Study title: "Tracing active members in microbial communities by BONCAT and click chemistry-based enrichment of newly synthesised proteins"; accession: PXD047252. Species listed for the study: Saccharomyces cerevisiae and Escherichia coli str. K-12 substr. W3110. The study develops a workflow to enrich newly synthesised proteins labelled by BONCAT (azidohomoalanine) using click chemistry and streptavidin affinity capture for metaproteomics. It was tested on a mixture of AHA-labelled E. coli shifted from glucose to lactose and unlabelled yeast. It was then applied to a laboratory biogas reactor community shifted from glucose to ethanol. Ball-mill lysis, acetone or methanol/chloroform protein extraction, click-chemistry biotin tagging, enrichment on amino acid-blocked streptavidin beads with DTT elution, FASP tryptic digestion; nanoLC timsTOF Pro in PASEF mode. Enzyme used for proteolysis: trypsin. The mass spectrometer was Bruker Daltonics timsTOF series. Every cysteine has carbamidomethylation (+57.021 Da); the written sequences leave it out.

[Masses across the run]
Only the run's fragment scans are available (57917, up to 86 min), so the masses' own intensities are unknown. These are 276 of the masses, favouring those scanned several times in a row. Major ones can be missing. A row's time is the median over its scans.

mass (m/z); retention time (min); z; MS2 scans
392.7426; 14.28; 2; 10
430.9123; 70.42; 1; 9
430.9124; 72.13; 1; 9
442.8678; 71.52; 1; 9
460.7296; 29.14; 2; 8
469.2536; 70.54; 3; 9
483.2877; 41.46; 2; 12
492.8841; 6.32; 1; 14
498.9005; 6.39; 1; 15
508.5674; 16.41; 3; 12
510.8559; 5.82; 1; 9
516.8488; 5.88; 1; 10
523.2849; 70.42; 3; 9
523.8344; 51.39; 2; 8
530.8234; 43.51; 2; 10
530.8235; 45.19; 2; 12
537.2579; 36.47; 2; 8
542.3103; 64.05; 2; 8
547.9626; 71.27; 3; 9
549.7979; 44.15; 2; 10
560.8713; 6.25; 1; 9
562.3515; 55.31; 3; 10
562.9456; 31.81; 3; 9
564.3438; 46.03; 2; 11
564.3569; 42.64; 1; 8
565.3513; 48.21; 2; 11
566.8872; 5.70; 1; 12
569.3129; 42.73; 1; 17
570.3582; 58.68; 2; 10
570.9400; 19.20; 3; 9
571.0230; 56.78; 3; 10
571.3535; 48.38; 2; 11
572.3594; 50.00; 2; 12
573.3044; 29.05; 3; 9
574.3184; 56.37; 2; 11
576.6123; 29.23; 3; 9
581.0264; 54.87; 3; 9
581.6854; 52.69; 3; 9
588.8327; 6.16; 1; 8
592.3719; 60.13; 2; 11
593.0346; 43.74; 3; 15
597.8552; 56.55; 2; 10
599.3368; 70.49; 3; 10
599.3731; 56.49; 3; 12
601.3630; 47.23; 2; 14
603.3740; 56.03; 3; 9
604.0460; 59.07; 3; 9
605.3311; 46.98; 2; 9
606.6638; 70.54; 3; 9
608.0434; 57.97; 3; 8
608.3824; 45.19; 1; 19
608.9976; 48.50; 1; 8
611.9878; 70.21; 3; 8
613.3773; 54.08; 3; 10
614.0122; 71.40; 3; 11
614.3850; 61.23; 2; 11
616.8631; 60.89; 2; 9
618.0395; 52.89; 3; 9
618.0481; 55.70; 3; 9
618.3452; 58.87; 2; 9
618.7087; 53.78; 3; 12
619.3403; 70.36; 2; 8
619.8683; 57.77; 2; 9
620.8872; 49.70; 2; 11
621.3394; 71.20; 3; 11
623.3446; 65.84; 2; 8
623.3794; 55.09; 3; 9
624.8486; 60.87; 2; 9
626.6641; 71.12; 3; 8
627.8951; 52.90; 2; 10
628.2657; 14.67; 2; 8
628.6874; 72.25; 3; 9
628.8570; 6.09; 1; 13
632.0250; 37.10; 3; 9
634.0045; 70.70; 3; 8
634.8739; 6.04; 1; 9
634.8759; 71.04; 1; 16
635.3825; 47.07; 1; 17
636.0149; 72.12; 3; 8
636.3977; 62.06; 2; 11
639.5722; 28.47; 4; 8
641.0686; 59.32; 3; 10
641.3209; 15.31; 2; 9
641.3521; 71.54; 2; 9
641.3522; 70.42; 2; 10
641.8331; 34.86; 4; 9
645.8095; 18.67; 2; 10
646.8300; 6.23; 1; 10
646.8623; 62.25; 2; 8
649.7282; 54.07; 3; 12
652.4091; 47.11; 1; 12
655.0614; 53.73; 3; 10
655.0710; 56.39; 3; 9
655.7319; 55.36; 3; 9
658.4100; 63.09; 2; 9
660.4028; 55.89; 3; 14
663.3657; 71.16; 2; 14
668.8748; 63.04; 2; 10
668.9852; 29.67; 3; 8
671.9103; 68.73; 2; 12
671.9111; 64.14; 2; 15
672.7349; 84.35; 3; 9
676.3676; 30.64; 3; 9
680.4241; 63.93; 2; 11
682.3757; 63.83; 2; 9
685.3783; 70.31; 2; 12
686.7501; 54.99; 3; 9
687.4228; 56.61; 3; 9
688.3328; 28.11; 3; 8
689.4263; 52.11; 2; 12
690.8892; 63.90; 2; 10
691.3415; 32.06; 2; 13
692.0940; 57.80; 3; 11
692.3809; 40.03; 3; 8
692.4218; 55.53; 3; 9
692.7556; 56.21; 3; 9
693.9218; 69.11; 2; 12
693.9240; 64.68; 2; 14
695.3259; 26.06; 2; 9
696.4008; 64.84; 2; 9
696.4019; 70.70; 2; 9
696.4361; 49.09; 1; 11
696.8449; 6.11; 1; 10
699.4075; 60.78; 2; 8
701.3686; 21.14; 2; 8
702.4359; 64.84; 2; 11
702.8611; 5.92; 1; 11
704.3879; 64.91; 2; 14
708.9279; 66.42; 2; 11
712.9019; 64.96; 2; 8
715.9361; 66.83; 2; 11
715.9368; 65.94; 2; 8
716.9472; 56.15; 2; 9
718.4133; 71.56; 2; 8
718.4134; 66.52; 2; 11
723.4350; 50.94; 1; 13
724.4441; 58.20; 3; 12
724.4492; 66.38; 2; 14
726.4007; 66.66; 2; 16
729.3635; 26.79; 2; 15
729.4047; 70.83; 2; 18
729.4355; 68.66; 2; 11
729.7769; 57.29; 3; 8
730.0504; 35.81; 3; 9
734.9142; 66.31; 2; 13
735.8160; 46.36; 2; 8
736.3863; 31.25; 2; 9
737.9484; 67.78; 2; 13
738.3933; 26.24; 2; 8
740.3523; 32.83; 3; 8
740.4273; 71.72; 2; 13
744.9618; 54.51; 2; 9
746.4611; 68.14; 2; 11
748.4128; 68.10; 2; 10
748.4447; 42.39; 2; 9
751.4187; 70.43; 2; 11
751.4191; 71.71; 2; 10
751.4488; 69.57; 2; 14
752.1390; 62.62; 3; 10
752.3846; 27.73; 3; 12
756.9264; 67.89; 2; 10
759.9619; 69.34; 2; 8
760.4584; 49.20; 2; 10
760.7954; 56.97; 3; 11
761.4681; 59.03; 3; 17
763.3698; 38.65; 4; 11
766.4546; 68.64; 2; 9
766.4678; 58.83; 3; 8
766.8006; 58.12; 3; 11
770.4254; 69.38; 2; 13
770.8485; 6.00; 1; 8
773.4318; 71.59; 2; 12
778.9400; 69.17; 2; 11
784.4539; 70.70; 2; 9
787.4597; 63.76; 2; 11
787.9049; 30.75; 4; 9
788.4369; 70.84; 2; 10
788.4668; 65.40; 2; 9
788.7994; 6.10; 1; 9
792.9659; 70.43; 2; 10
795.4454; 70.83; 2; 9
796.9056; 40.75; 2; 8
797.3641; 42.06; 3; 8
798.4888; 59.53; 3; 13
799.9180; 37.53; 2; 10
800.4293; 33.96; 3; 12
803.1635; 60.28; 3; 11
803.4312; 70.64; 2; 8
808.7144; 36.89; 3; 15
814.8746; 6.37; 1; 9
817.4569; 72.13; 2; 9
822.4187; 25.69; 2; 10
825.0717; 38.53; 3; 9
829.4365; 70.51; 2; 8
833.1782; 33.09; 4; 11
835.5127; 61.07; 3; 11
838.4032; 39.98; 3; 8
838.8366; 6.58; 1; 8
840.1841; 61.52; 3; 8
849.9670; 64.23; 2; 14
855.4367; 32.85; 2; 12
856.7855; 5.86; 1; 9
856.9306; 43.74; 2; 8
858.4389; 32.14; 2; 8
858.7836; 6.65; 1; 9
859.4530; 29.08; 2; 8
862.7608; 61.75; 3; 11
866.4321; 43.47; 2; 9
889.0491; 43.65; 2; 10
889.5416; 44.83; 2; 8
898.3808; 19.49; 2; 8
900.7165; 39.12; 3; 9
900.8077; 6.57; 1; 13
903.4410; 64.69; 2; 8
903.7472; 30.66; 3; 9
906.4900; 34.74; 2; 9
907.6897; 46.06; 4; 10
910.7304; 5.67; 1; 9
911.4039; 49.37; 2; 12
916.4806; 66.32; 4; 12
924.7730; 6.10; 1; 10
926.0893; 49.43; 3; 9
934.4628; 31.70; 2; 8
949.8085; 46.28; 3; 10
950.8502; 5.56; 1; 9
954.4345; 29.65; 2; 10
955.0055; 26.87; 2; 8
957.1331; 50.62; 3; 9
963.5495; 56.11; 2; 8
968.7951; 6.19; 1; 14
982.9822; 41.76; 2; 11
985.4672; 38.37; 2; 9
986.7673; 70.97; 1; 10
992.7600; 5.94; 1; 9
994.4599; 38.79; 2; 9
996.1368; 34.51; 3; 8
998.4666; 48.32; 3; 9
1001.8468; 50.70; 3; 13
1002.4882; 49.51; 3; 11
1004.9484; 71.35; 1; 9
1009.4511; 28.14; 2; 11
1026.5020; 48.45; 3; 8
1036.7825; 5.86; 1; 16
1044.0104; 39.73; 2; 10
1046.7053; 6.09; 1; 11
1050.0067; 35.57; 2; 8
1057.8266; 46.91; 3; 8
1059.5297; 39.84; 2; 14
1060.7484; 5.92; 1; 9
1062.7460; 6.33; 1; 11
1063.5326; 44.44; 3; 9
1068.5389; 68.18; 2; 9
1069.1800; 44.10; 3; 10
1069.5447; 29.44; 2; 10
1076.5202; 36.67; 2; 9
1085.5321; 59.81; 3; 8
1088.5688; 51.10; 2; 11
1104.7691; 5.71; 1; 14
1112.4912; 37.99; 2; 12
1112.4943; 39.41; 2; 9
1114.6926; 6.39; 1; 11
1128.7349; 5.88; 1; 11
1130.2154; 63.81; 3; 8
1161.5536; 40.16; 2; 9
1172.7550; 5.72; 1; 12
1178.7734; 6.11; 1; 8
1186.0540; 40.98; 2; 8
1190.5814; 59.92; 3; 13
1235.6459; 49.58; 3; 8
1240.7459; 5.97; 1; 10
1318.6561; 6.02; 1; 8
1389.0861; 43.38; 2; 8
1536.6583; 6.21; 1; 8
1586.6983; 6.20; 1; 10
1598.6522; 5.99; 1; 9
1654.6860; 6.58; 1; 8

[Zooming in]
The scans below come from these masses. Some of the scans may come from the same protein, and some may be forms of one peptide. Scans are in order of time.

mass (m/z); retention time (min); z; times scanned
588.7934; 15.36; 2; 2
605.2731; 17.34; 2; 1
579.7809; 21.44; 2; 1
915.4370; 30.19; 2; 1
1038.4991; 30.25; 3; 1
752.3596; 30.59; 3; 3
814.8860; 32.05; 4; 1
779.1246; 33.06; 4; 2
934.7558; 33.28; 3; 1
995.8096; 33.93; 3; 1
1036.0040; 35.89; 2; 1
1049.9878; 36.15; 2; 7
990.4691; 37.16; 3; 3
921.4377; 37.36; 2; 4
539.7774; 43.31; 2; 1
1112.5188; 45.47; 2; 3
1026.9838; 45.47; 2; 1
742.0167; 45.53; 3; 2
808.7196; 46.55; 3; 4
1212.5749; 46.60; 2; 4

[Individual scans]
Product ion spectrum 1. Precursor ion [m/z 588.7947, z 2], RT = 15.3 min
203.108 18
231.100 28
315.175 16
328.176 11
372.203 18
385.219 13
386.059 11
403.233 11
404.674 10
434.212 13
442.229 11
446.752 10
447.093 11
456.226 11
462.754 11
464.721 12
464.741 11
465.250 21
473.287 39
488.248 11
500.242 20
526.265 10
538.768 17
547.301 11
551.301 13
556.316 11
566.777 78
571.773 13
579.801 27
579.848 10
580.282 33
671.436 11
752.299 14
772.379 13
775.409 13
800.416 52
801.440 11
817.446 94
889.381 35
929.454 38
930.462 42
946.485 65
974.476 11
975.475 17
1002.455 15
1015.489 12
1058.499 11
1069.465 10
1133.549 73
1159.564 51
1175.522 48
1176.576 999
Candidates, best first:
1. TEEGMRANIR, 99%
From: Malate synthase A (aceB, P08997)
Marked peaks:
231.100 b2
372.203 y6-NH3++
385.219 y3-NH3
464.741 y8-H2O++
473.287 y4
580.282 precursor-NH3++
800.416 y7-NH3
817.446 y7
889.381 b8
929.454 y8-NH3
930.462 y8-NH3 13C
946.485 y8
974.476 a9
1002.455 b9
1058.499 y9-NH3
1176.576 precursor

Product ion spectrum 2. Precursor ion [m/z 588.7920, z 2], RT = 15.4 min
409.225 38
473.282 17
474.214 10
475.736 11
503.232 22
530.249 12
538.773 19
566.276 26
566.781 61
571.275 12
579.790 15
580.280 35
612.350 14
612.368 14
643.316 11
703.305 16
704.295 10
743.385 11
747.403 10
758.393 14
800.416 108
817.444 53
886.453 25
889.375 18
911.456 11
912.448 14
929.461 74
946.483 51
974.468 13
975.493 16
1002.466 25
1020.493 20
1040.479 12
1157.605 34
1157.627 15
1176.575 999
Same precursor as scan 1 and at about the same time. Shared peaks include that scan's b8, b9, y4, y7 and y8.
Candidates, best first:
1. TEEGMRANIR, 99%
From: Malate synthase A (aceB, P08997)
Marked peaks:
409.225 y7++
473.282 y4
474.214 int. EGMR
579.790 precursor-H2O++
580.280 precursor-NH3++
612.350 y5-NH3
704.295 b6
800.416 y7-NH3
817.444 y7
889.375 b8
929.461 y8-NH3
946.483 y8
974.468 a9
1002.466 b9
1176.575 precursor

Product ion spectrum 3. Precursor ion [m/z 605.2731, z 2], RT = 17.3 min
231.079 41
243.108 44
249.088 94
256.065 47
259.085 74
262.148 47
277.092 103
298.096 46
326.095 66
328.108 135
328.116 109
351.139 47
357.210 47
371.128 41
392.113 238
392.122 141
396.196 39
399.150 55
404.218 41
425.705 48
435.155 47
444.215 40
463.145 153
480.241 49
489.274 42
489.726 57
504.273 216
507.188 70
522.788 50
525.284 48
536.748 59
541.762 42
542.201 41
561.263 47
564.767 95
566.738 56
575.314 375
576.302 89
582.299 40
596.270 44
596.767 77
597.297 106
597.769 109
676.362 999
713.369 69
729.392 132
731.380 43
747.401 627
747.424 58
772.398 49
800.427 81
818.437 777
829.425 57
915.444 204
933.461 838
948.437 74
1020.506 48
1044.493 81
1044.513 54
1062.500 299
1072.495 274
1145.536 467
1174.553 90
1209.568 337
Candidates, best first:
1. M[+15.9949]EDAATAEISR, 99%
From: Malate synthase A (aceB, P08997)
Marked peaks:
249.088 a2
262.148 y2
392.113 b3
399.150 b4-CH4SO
435.155 a4
463.145 b4
504.273 y4
575.314 y5
596.270 precursor-H2O++
596.767 precursor-NH3++
676.362 y6
729.392 y7-H2O
747.401 y7
800.427 y8-H2O
818.437 y8
915.444 y9-H2O
933.461 y9
1044.493 y10-H2O
1062.500 y10

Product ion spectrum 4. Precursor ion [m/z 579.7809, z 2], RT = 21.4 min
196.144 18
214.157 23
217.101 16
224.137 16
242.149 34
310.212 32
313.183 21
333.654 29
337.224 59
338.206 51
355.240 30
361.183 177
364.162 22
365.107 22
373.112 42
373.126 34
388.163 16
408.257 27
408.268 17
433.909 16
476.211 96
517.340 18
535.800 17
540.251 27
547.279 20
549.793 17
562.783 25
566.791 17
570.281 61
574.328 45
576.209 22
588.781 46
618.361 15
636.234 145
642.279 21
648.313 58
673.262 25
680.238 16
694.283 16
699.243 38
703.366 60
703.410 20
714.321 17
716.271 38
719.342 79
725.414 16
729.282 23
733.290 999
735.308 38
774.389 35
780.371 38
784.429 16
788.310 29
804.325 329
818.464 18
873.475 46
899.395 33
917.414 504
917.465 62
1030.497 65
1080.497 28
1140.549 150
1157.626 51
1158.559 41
Candidates, best first:
1. QLLAPCDGER, 99%
From: Malate synthase A (aceB, P08997)
Marked peaks:
214.157 a2
224.137 b2-H2O
242.149 b2
337.224 b3-H2O
338.206 b3-NH3
355.240 b3
361.183 y3
408.257 b4-H2O
476.211 y4
636.234 y5
716.271 y6-NH3
733.290 y6
780.371 b7-H2O
804.325 y7
899.395 y8-H2O
917.414 y8
1030.497 y9
1158.559 precursor

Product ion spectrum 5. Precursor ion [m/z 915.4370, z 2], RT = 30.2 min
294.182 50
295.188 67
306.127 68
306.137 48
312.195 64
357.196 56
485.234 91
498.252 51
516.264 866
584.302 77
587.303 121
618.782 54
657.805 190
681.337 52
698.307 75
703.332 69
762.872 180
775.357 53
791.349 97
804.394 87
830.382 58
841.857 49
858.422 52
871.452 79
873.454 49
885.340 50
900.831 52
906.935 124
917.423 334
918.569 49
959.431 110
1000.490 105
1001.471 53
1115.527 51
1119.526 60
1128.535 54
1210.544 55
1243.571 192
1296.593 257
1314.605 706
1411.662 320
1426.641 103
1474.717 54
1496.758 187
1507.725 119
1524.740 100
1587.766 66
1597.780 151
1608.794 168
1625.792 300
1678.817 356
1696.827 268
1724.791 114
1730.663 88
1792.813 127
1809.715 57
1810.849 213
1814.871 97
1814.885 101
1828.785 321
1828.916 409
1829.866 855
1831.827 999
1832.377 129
Candidates, best first:
1. NQLEVMREQDAPITAD, 99%
From: Malate synthase A (aceB, P08997)
Marked peaks:
306.127 y3
485.234 b4
498.252 y5-H2O
516.264 y5
584.302 b5
587.303 y6
657.805 b11++
698.307 b6-NH3
762.872 b13++
804.394 b14-H2O++
830.382 y8
858.422 y15++
871.452 b7
906.935 precursor-NH3++
959.431 y9
1000.490 b8
1115.527 y10
1128.535 b9
1243.571 b10
1296.593 b11-H2O
1314.605 b11
1411.662 b12
1507.725 b13-NH3
1524.740 b13
1587.766 y14
1625.792 b14
1678.817 b15-H2O
1696.827 b15
1829.866 precursor

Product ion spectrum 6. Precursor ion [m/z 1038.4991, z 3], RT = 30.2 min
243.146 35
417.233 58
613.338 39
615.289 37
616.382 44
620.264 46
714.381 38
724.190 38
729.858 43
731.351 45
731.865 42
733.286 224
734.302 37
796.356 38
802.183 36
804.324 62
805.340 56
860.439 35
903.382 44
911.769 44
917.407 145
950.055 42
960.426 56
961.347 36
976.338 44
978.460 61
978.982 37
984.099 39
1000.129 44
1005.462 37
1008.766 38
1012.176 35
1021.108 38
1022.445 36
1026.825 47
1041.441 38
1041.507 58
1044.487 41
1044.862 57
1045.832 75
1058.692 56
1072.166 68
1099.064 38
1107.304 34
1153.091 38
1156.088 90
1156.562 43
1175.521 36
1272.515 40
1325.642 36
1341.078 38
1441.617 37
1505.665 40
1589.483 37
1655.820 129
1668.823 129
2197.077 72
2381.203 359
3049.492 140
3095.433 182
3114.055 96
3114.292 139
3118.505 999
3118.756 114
Against scan 4, this peptide measures about 1954.93 Da heavier. Shared peaks include that scan's y6, y7 and y8. Shifted by that mass: scan 4's b2 to 2197.077 (b19 here).
Candidates, best first:
1. KNQLEVM[+15.9949]REQDAPITADQLLAPCDGER, 90%
From: Malate synthase A (aceB, P08997)
Marked peaks:
243.146 b2
613.338 b5
729.858 b12++
733.286 y6
804.324 y7
917.407 y8
978.460 b17++
1099.064 b19++
1655.820 y15
1668.823 b14
2197.077 b19
2381.203 b21

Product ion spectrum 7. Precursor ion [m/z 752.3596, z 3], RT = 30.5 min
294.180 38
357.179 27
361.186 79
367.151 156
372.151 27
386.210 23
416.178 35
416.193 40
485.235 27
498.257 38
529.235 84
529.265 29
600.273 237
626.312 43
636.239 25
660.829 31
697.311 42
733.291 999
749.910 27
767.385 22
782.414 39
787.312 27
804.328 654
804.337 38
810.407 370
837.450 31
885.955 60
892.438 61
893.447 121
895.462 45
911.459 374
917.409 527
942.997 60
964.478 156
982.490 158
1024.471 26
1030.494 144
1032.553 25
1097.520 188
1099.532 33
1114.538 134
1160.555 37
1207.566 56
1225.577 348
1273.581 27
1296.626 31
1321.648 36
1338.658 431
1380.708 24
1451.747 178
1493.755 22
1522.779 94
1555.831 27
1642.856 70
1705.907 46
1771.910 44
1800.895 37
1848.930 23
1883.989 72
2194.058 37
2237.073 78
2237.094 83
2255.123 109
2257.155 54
Against scan 4, this peptide measures about 1096.51 Da heavier. Recurring here: scan 4's y3, y5, y6, y7, y8 and y9. Shifted by that mass: scan 4's b2 to 1338.658 (b12 here), b3 to 1451.747 (b13 here).
Candidates, best first:
1. REQDAPITADQLLAPCDGER, 99%
From: Malate synthase A (aceB, P08997)
Marked peaks:
361.186 y3
367.151 y6++
386.210 a3
416.178 int. TADQ
498.257 int. PITAD
529.235 b4
600.273 b5
626.312 int. PITADQ
636.239 y5
660.829 b12-H2O++
733.291 y6
782.414 a7
804.328 y7
810.407 b7
893.447 b8-H2O
911.459 b8
917.409 y8
964.478 b9-H2O
982.490 b9
1030.494 y9
1097.520 b10
1207.566 b11-H2O
1225.577 b11
1273.581 y11
1338.658 b12
1451.747 b13
1522.779 b14

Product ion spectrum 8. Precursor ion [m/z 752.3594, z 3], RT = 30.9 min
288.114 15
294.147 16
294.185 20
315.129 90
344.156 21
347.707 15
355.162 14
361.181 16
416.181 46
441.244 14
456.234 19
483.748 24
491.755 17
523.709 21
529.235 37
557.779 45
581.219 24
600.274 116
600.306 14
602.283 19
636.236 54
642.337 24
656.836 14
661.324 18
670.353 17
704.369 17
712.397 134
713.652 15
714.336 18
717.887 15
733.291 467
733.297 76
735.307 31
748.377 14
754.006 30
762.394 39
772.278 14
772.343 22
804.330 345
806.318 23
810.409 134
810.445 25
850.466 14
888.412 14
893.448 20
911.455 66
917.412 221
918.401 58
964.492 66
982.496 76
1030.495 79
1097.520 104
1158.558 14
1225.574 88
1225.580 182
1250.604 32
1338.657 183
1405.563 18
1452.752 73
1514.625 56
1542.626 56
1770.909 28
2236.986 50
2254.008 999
The same precursor as scan 7 and at about the same time. Shared peaks include scan 7's b11, b12, y3, y5, y6, y7, y8 and y9.
Candidates, best first:
1. REQDAPITADQLLAPCDGER, 99%
From: Malate synthase A (aceB, P08997)
Marked peaks:
315.129 int. QDA
344.156 y3-NH3
361.181 y3
456.234 b8++
491.755 b9++
529.235 b4
600.274 b5
636.236 y5
661.324 b12-NH3++
714.336 y13-H2O++
733.291 y6
804.330 y7
810.409 b7
893.448 b8-H2O
911.455 b8
917.412 y8
964.492 b9-H2O
982.496 b9
1030.495 y9
1097.520 b10
1158.558 y10
1225.580 b11
1338.657 b12

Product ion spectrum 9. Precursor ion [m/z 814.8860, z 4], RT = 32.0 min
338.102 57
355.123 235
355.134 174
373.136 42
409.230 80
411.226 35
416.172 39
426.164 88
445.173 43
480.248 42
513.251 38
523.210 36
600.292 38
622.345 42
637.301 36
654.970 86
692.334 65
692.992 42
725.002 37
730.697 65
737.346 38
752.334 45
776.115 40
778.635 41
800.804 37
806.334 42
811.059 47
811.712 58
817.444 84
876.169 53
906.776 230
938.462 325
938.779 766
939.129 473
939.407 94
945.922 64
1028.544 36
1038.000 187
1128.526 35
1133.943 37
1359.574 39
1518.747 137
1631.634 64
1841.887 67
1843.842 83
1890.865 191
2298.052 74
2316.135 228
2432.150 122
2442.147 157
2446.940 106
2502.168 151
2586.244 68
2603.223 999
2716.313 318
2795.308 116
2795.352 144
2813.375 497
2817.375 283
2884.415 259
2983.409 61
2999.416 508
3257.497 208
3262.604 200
Candidates, best first:
1. EQDAPITADQLLAPCDGERTEEGMRANIR, 90%
From: Malate synthase A (aceB, P08997)
Marked peaks:
355.123 b3-H2O
373.136 b3
409.230 y7++
426.164 b4-H2O
523.210 b5-H2O
692.334 y18+++
737.346 b7-H2O
811.059 y21+++
817.444 y7
938.462 y25+++
945.922 y16++
1038.000 y18++
1518.747 y13
1890.865 y16
2316.135 y20
2502.168 y22
2586.244 y23-NH3
2603.223 y23
2716.313 y24
2795.352 y25-H2O
2813.375 y25
2884.415 y26
2999.416 y27

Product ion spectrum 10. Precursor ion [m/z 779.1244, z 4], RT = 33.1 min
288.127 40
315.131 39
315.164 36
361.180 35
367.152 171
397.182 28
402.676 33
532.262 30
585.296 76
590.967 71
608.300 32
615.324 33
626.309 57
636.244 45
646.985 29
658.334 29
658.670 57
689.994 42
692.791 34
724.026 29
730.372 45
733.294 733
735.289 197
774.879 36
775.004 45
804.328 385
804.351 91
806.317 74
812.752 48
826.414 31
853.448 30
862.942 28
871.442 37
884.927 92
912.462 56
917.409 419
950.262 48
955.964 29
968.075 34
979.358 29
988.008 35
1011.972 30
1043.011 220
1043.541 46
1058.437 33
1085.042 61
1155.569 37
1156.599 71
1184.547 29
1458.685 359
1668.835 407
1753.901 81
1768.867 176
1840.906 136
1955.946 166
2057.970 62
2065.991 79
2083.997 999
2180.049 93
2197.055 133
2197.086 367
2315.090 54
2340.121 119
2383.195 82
The same neutral mass as scan 6, at another charge, but 3 min later. Shared peaks include that scan's b14, b19, y6, y7 and y8.
Candidates, best first:
1. KNQLEVM[+15.9949]REQDAPITADQLLAPCDGER, 90%
From: Malate synthase A (aceB, P08997)
Marked peaks:
315.131 int. QDA
361.180 y3
367.152 y6++
402.676 y7++
626.309 int. PITADQ
636.244 y5
733.294 y6
774.879 precursor-NH3++++
804.328 y7
826.414 b14-NH3++
912.462 b16-NH3++
917.409 y8
1155.569 b20++
1458.685 b12
1668.835 b14
1840.906 b16
1955.946 b17
2065.991 b18-H2O
2083.997 b18
2180.049 b19-NH3
2197.086 b19

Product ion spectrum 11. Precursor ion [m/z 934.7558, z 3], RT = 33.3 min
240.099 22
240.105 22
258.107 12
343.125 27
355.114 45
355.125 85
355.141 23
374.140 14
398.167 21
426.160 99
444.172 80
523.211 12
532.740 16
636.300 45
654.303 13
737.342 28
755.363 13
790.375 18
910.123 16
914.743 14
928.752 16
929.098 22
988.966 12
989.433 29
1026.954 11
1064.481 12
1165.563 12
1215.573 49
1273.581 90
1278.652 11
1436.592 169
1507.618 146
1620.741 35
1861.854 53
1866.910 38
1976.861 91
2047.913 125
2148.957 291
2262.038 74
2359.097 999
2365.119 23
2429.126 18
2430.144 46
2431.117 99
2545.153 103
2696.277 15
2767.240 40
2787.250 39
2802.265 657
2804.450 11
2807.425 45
Against scan 9, this peptide measures about 454.27 Da lighter. Shifted by that mass: scan 9's y13 to 1064.481 (y9 here), y16 to 1436.592 (y12 here), y20 to 1861.854 (y16 here), y22 to 2047.913 (y18 here), y23 to 2148.957 (y19 here).
Candidates, best first:
1. EQDAPITADQLLAPCDGERTEEGMR, 99%
From: Malate synthase A (aceB, P08997)
Marked peaks:
240.099 b2-H2O
258.107 b2
355.125 b3-H2O
426.160 b4-H2O
444.172 b4
523.211 b5-H2O
532.740 y9++
636.300 b6-H2O
654.303 b6
737.342 b7-H2O
755.363 b7
928.752 precursor-H2O+++
929.098 precursor-NH3+++
989.433 y8-H2O
1064.481 y9
1215.573 y22++
1436.592 y12
1507.618 y13
1861.854 y16
1976.861 y17
2047.913 y18
2148.957 y19
2262.038 y20
2359.097 y21
2430.144 y22
2545.153 y23
2802.265 precursor

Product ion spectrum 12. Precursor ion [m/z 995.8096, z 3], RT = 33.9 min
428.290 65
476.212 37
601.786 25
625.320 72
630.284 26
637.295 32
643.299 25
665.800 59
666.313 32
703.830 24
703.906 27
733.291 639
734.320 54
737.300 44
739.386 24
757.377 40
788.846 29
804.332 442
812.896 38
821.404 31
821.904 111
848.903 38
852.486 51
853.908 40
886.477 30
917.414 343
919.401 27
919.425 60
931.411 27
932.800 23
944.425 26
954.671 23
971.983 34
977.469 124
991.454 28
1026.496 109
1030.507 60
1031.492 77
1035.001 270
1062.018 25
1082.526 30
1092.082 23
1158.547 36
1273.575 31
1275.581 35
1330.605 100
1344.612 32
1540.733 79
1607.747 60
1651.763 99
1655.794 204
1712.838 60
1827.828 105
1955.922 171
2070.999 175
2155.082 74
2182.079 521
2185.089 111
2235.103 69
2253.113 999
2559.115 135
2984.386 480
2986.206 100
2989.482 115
Against scan 10, this peptide measures about 128.06 Da lighter. Recurring here: that scan's y6, y7 and y8. Moved by the same mass: scan 10's b12 to 1330.605 (b11 here), b16 to 1712.838 (b15 here), b18 to 1955.922 (b17 here).
Candidates, best first:
1. NQLEVM[+15.9949]REQDAPITADQLLAPCDGER, 90%
From: Malate synthase A (aceB, P08997)
Marked peaks:
476.212 y4
630.284 b10++
637.295 y11++
665.800 b11++
733.291 y6
804.332 y7
812.896 b14-NH3++
821.404 b14++
917.414 y8
1026.496 b18-NH3++
1030.507 y9
1035.001 b18++
1082.526 b19-H2O++
1158.547 y10
1273.575 y11
1330.605 b11
1344.612 y12
1540.733 b13
1655.794 y15
1712.838 b15
1827.828 b16
1955.922 b17
2182.079 b19
2235.103 b20-H2O
2253.113 b20
Another precursor seems to contribute: GANFDKYAGQDIVSNASCTTNCLAPLAK/3 at m/z 996.13, with y8 886.477, y15 1607.747, b16 1651.763, b24 2559.115

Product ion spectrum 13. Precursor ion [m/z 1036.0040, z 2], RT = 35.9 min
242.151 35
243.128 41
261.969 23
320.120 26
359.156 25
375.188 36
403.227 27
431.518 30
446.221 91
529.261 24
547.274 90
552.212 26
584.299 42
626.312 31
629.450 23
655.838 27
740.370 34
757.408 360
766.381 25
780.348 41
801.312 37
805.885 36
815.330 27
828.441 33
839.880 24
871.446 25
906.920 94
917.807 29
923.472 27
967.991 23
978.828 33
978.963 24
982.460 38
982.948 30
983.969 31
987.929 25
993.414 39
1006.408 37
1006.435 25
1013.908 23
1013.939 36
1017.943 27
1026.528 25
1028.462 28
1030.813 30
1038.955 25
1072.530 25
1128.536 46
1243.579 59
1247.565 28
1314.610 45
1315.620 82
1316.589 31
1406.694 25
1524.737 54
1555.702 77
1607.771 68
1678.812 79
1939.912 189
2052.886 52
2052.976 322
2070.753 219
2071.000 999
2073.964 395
Compared with scan 5, this peptide measures about 241.13 Da heavier. Recurring here: that scan's b5, b7, b9, b10, b11 and b13. Moved by the same mass: scan 5's y3 to 547.274 (y5 here), y5 to 757.408 (y7 here), y6 to 828.441 (y8 here).
Candidates, best first:
1. NQLEVMREQDAPITADQL, 99%
From: Malate synthase A (aceB, P08997)
Marked peaks:
242.151 y2-H2O
375.188 y3
446.221 y4
529.261 y5-H2O
547.274 y5
584.299 b5
626.312 int. PITADQ
740.370 y7-NH3
757.408 y7
828.441 y8
871.446 b7
982.460 b8-H2O
1128.536 b9
1243.579 b10
1314.610 b11
1524.737 b13
1607.771 b14-H2O
1678.812 b15-H2O
1939.912 b17
2071.000 precursor

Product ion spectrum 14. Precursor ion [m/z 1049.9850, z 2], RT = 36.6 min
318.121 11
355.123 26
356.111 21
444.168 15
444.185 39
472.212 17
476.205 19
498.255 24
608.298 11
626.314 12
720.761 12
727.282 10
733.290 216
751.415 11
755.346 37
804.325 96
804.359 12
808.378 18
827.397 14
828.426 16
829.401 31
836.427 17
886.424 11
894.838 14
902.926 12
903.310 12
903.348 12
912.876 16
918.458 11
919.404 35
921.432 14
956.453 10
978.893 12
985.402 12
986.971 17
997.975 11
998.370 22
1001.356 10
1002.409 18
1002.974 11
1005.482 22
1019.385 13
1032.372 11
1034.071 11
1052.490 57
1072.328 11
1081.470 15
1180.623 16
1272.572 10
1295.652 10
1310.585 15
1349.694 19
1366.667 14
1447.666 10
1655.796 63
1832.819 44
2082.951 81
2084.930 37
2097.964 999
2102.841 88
Relative to scan 8, the neutral mass is about 156.10 Da lighter. The peaks in common include that scan's y6 and y7. Moved by the same mass: that scan's b5 to 444.168 (b4 here), b8 to 755.346 (b7 here).
Candidates, best first:
1. EQDAPITADQLLAPCDGER, 90%
From: Malate synthase A (aceB, P08997)
Marked peaks:
355.123 b3-H2O
356.111 b3-NH3
444.168 b4
476.205 y4
498.255 int. PITAD
626.314 int. PITADQ
733.290 y6
755.346 b7
804.325 y7
808.378 b8-H2O
921.432 y17++
1295.652 b12
1366.667 b13
1655.796 y15

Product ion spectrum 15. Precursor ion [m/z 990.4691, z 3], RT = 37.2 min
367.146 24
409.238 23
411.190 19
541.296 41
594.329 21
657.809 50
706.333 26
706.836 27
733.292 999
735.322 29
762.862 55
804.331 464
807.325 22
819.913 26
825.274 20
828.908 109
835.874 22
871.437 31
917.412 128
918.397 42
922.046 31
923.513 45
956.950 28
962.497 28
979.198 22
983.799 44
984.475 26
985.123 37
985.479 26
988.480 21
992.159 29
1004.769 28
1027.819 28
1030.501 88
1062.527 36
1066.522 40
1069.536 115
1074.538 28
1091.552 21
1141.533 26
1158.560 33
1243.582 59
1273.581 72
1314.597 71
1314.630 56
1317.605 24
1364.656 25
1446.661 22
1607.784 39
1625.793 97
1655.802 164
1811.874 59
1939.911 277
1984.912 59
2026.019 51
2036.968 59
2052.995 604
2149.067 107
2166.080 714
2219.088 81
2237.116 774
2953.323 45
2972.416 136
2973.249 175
Relative to scan 12, this peptide measures about 16.02 Da lighter. The peaks in common include scan 12's y6, y7, y8, y9, y10, y11 and y15. Moved by the same mass: scan 12's b11 to 1314.597, b17 to 1939.911, b19 to 2166.080, b20 to 2237.116.
Candidates, best first:
1. NQLEVMREQDAPITADQLLAPCDGER, 99%
From: Malate synthase A (aceB, P08997)
Marked peaks:
367.146 y6++
657.809 b11++
706.333 b12++
706.836 b12++ 13C
733.292 y6
762.862 b13++
804.331 y7
871.437 b7
917.412 y8
984.475 precursor-H2O+++
985.479 y18++
1030.501 y9
1074.538 b19-H2O++
1141.533 y10-NH3
1158.560 y10
1243.582 b10
1273.581 y11
1314.597 b11
1607.784 b14-H2O
1625.793 b14
1655.802 y15
1811.874 b16
1939.911 b17
2052.995 b18
2149.067 b19-NH3
2166.080 b19
2219.088 b20-H2O
2237.116 b20

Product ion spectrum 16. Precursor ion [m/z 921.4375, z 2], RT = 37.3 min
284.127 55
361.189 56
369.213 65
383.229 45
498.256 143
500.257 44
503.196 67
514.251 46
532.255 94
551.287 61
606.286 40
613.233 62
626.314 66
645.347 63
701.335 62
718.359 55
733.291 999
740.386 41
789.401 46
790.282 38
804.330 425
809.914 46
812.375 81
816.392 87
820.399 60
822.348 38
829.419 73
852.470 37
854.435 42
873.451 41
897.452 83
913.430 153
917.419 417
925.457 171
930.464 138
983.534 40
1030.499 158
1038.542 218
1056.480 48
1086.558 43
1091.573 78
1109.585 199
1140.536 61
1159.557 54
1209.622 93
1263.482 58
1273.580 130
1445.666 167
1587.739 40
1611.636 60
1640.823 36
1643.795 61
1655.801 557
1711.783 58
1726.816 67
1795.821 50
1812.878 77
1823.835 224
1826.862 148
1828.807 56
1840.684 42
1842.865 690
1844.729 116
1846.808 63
Relative to scan 14, the neutral mass is about 257.09 Da lighter. Shared peaks include that scan's y6, y7 and y15. Moved by the same mass: scan 14's b7 to 498.256 (b5 here), b12 to 1038.542 (b10 here), b13 to 1109.585 (b11 here).
Candidates, best first:
1. DAPITADQLLAPCDGER, 99%
From: Malate synthase A (aceB, P08997)
Marked peaks:
284.127 b3
383.229 int. APIT
498.256 b5
551.287 b6-H2O
626.314 int. PITADQ
733.291 y6
804.330 y7
812.375 b8
917.419 y8
925.457 b9
1030.499 y9
1038.542 b10
1091.573 b11-H2O
1109.585 b11
1140.536 y10-H2O
1273.580 y11
1445.666 y13
1655.801 y15

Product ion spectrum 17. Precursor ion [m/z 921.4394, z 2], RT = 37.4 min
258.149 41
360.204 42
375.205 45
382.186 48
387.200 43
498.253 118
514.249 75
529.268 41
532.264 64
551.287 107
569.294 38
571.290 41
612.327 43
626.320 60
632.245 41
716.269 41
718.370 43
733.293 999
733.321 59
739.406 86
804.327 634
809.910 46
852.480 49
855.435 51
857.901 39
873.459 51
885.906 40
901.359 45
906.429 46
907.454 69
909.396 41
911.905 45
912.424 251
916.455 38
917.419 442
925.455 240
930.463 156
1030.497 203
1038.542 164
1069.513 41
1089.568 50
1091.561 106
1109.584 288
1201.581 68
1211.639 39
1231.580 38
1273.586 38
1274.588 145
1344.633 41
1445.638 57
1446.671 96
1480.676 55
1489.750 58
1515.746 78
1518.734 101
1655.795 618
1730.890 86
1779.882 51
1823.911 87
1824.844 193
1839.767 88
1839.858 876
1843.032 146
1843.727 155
The same precursor as scan 16 and at about the same time. Shared peaks include scan 16's b10, b11, y6, y7, y8, y9, y11 and y15.
Candidates, best first:
1. DAPITADQLLAPCDGER, 90%
From: Malate synthase A (aceB, P08997)
Marked peaks:
498.253 b5
551.287 b6-H2O
569.294 b6
716.269 y6-NH3
733.293 y6
804.327 y7
907.454 b9-H2O
912.424 precursor-H2O++
917.419 y8
925.455 b9
1030.497 y9
1038.542 b10
1091.561 b11-H2O
1109.584 b11
1273.586 y11
1344.633 y12
1655.795 y15

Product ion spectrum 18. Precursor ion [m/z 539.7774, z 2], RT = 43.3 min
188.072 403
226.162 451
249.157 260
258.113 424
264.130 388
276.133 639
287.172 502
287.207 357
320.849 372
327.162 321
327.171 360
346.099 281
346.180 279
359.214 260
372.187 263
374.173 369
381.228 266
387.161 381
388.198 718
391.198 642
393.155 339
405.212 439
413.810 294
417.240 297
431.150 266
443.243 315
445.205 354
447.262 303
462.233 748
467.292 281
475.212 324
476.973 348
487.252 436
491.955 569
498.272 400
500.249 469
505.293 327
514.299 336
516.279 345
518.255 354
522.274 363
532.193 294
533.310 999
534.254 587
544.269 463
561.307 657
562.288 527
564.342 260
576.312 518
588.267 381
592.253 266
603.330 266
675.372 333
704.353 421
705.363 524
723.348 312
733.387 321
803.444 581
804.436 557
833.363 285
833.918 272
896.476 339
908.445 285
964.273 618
Candidates, best first: no confident match

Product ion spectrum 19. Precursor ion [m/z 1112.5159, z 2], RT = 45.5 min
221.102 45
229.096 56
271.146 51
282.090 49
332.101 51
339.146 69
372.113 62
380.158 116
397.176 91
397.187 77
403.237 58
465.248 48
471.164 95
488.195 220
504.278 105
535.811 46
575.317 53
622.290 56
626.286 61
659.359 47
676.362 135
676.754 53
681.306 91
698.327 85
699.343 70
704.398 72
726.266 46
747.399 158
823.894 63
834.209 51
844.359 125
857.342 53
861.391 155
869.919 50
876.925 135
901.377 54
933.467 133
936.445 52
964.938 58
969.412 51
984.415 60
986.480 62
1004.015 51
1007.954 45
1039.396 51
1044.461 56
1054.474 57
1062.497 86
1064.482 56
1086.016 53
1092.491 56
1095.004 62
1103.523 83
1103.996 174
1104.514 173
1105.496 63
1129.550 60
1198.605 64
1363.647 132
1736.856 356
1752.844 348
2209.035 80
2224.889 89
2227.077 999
Compared with scan 3, this peptide measures about 1014.49 Da heavier. Recurring here: that scan's y4, y5, y6, y7, y9 and y10.
Candidates, best first:
1. GNGCVPIYGLMEDAATAEISR, 98%
From: Malate synthase A (aceB, P08997)
Marked peaks:
229.096 b3
332.101 int. NGC
471.164 b5-NH3
488.195 b5
504.278 y4
575.317 y5
676.362 y6
681.306 b7-NH3
698.327 b7
747.399 y7
844.359 b8-NH3
861.391 b8
901.377 b9-NH3
933.467 y9
1062.497 y10
1103.523 precursor-H2O++
1103.996 precursor-NH3++
1363.647 y13
1736.856 y16

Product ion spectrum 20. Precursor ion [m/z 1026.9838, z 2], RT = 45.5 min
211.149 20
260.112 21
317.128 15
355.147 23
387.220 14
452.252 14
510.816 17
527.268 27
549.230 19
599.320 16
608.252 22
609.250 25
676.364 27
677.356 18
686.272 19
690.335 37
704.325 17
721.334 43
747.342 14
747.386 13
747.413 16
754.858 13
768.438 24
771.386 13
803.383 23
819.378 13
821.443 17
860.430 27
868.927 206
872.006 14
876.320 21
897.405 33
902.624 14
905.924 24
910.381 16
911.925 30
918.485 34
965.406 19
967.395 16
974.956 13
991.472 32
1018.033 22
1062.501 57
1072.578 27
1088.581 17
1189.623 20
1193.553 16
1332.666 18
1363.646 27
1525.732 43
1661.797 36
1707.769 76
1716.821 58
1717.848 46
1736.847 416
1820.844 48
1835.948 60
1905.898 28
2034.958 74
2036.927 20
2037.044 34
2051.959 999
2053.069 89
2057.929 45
Against scan 19, the neutral mass is about 171.06 Da lighter. Recurring here: that scan's y6, y7, y10, y13 and y16. Shifted by that mass: that scan's b5 to 317.128 (b3 here), b7 to 527.268 (b5 here), b8 to 690.335 (b6 here).
Candidates, best first:
1. GCVPIYGLMEDAATAEISR, 99%
From: Malate synthase A (aceB, P08997)
Marked peaks:
317.128 b3
527.268 b5
676.364 y6
690.335 b6
747.342 b7
747.413 y7
754.858 y14-H2O++
860.430 b8
868.927 y16++
991.472 b9
1062.501 y10
1193.553 y11
1363.646 y13
1736.847 y16
1835.948 y17

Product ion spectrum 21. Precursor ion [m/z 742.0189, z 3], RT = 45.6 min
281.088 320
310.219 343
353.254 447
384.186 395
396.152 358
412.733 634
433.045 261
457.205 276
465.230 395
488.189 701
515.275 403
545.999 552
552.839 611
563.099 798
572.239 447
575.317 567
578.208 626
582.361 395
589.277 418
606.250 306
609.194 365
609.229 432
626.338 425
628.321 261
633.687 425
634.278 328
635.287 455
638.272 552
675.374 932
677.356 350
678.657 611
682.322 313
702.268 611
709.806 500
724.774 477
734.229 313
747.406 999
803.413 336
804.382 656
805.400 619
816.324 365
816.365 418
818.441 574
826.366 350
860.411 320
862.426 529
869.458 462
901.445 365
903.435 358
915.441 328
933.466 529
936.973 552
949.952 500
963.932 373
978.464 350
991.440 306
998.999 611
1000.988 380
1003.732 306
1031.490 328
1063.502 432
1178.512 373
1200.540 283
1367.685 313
Same neutral mass as scan 19, at another charge and at about the same time. Recurring here: scan 19's b5, y5, y7 and y9.
Candidates, best first:
1. GNGCVPIYGLMEDAATAEISR, 85%
2. none of these, 15%
From: Malate synthase A (aceB, P08997)
Marked peaks:
488.189 b5
575.317 y5
682.322 y13++
747.406 y7
818.441 y8
860.411 y16-NH3++
915.441 y9-H2O
933.466 y9
1031.490 b10

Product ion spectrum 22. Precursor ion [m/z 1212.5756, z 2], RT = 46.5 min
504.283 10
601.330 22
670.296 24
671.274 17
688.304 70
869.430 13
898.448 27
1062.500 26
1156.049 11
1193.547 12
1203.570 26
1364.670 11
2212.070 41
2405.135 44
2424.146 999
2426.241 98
Against scan 19, this peptide measures about 200.12 Da heavier. The peaks in common include scan 19's y4 and y10. Moved by the same mass: scan 19's b5 to 688.304 (b7 here), b7 to 898.448 (b9 here).
Candidates, best first:
1. ISGNGCVPIYGLMEDAATAEISR, 90%
From: Malate synthase A (aceB, P08997)
Marked peaks:
504.283 y4
670.296 b7-H2O
671.274 b7-NH3
688.304 b7
898.448 b9
1062.500 y10
1156.049 y22++
1193.547 y11
1203.570 precursor-H2O++
2424.146 precursor

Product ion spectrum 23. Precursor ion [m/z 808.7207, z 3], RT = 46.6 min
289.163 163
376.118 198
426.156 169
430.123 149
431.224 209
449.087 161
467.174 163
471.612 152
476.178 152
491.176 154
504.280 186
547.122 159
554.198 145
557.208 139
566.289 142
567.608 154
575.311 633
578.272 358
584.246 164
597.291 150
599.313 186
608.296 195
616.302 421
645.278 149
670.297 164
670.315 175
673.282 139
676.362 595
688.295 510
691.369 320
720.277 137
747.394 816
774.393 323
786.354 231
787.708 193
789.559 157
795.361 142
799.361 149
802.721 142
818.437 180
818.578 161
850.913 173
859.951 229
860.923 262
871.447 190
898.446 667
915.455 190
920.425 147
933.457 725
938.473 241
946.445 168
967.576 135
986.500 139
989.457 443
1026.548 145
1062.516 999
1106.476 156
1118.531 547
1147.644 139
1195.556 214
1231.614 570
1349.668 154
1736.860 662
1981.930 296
Same neutral mass as scan 22, at another charge and at about the same time. Recurring here: that scan's b7, b9, y4 and y10.
Candidates, best first:
1. ISGNGCVPIYGLMEDAATAEISR, 99%
From: Malate synthase A (aceB, P08997)
Marked peaks:
376.118 int. MED
504.280 y4
575.311 y5
670.297 b7-H2O
676.362 y6
688.295 b7
747.394 y7
802.721 precursor-H2O+++
818.437 y8
898.446 b9
915.455 y9-H2O
933.457 y9
989.457 y18-H2O++
1062.516 y10
1118.531 b11
1231.614 b12
1736.860 y16

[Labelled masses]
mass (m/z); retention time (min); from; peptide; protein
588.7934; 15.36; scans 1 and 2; TEEGMRANIR; aceB
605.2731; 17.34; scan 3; M[+15.9949]EDAATAEISR; aceB
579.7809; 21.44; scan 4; QLLAPCDGER; aceB
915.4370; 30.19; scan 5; NQLEVMREQDAPITAD; aceB
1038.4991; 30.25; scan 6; KNQLEVM[+15.9949]REQDAPITADQLLAPCDGER; aceB
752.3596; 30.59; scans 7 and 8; REQDAPITADQLLAPCDGER; aceB
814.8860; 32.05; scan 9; EQDAPITADQLLAPCDGERTEEGMRANIR; aceB
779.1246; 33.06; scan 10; KNQLEVM[+15.9949]REQDAPITADQLLAPCDGER; aceB
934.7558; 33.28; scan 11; EQDAPITADQLLAPCDGERTEEGMR; aceB
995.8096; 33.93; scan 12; NQLEVM[+15.9949]REQDAPITADQLLAPCDGER; aceB
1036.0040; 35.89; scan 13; NQLEVMREQDAPITADQL; aceB
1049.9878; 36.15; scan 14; EQDAPITADQLLAPCDGER; aceB
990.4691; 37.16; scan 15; NQLEVMREQDAPITADQLLAPCDGER; aceB
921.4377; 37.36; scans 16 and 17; DAPITADQLLAPCDGER; aceB
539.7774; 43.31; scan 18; unassigned; -
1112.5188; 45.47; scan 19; GNGCVPIYGLMEDAATAEISR; aceB
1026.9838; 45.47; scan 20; GCVPIYGLMEDAATAEISR; aceB
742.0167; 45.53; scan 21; GNGCVPIYGLMEDAATAEISR; aceB
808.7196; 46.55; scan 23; ISGNGCVPIYGLMEDAATAEISR; aceB
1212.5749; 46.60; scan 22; ISGNGCVPIYGLMEDAATAEISR; aceB

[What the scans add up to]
- Scans 1, 2, 3, 4, 5, 6, 7, 8, 9, 10, 11, 12, 13, 14, 15, 16, 17, 19, 20, 21, 22 and 23: 15 peptides of Malate synthase A (aceB, P08997). These scans cover residues 387-423 and 433-455 of its 533 residues.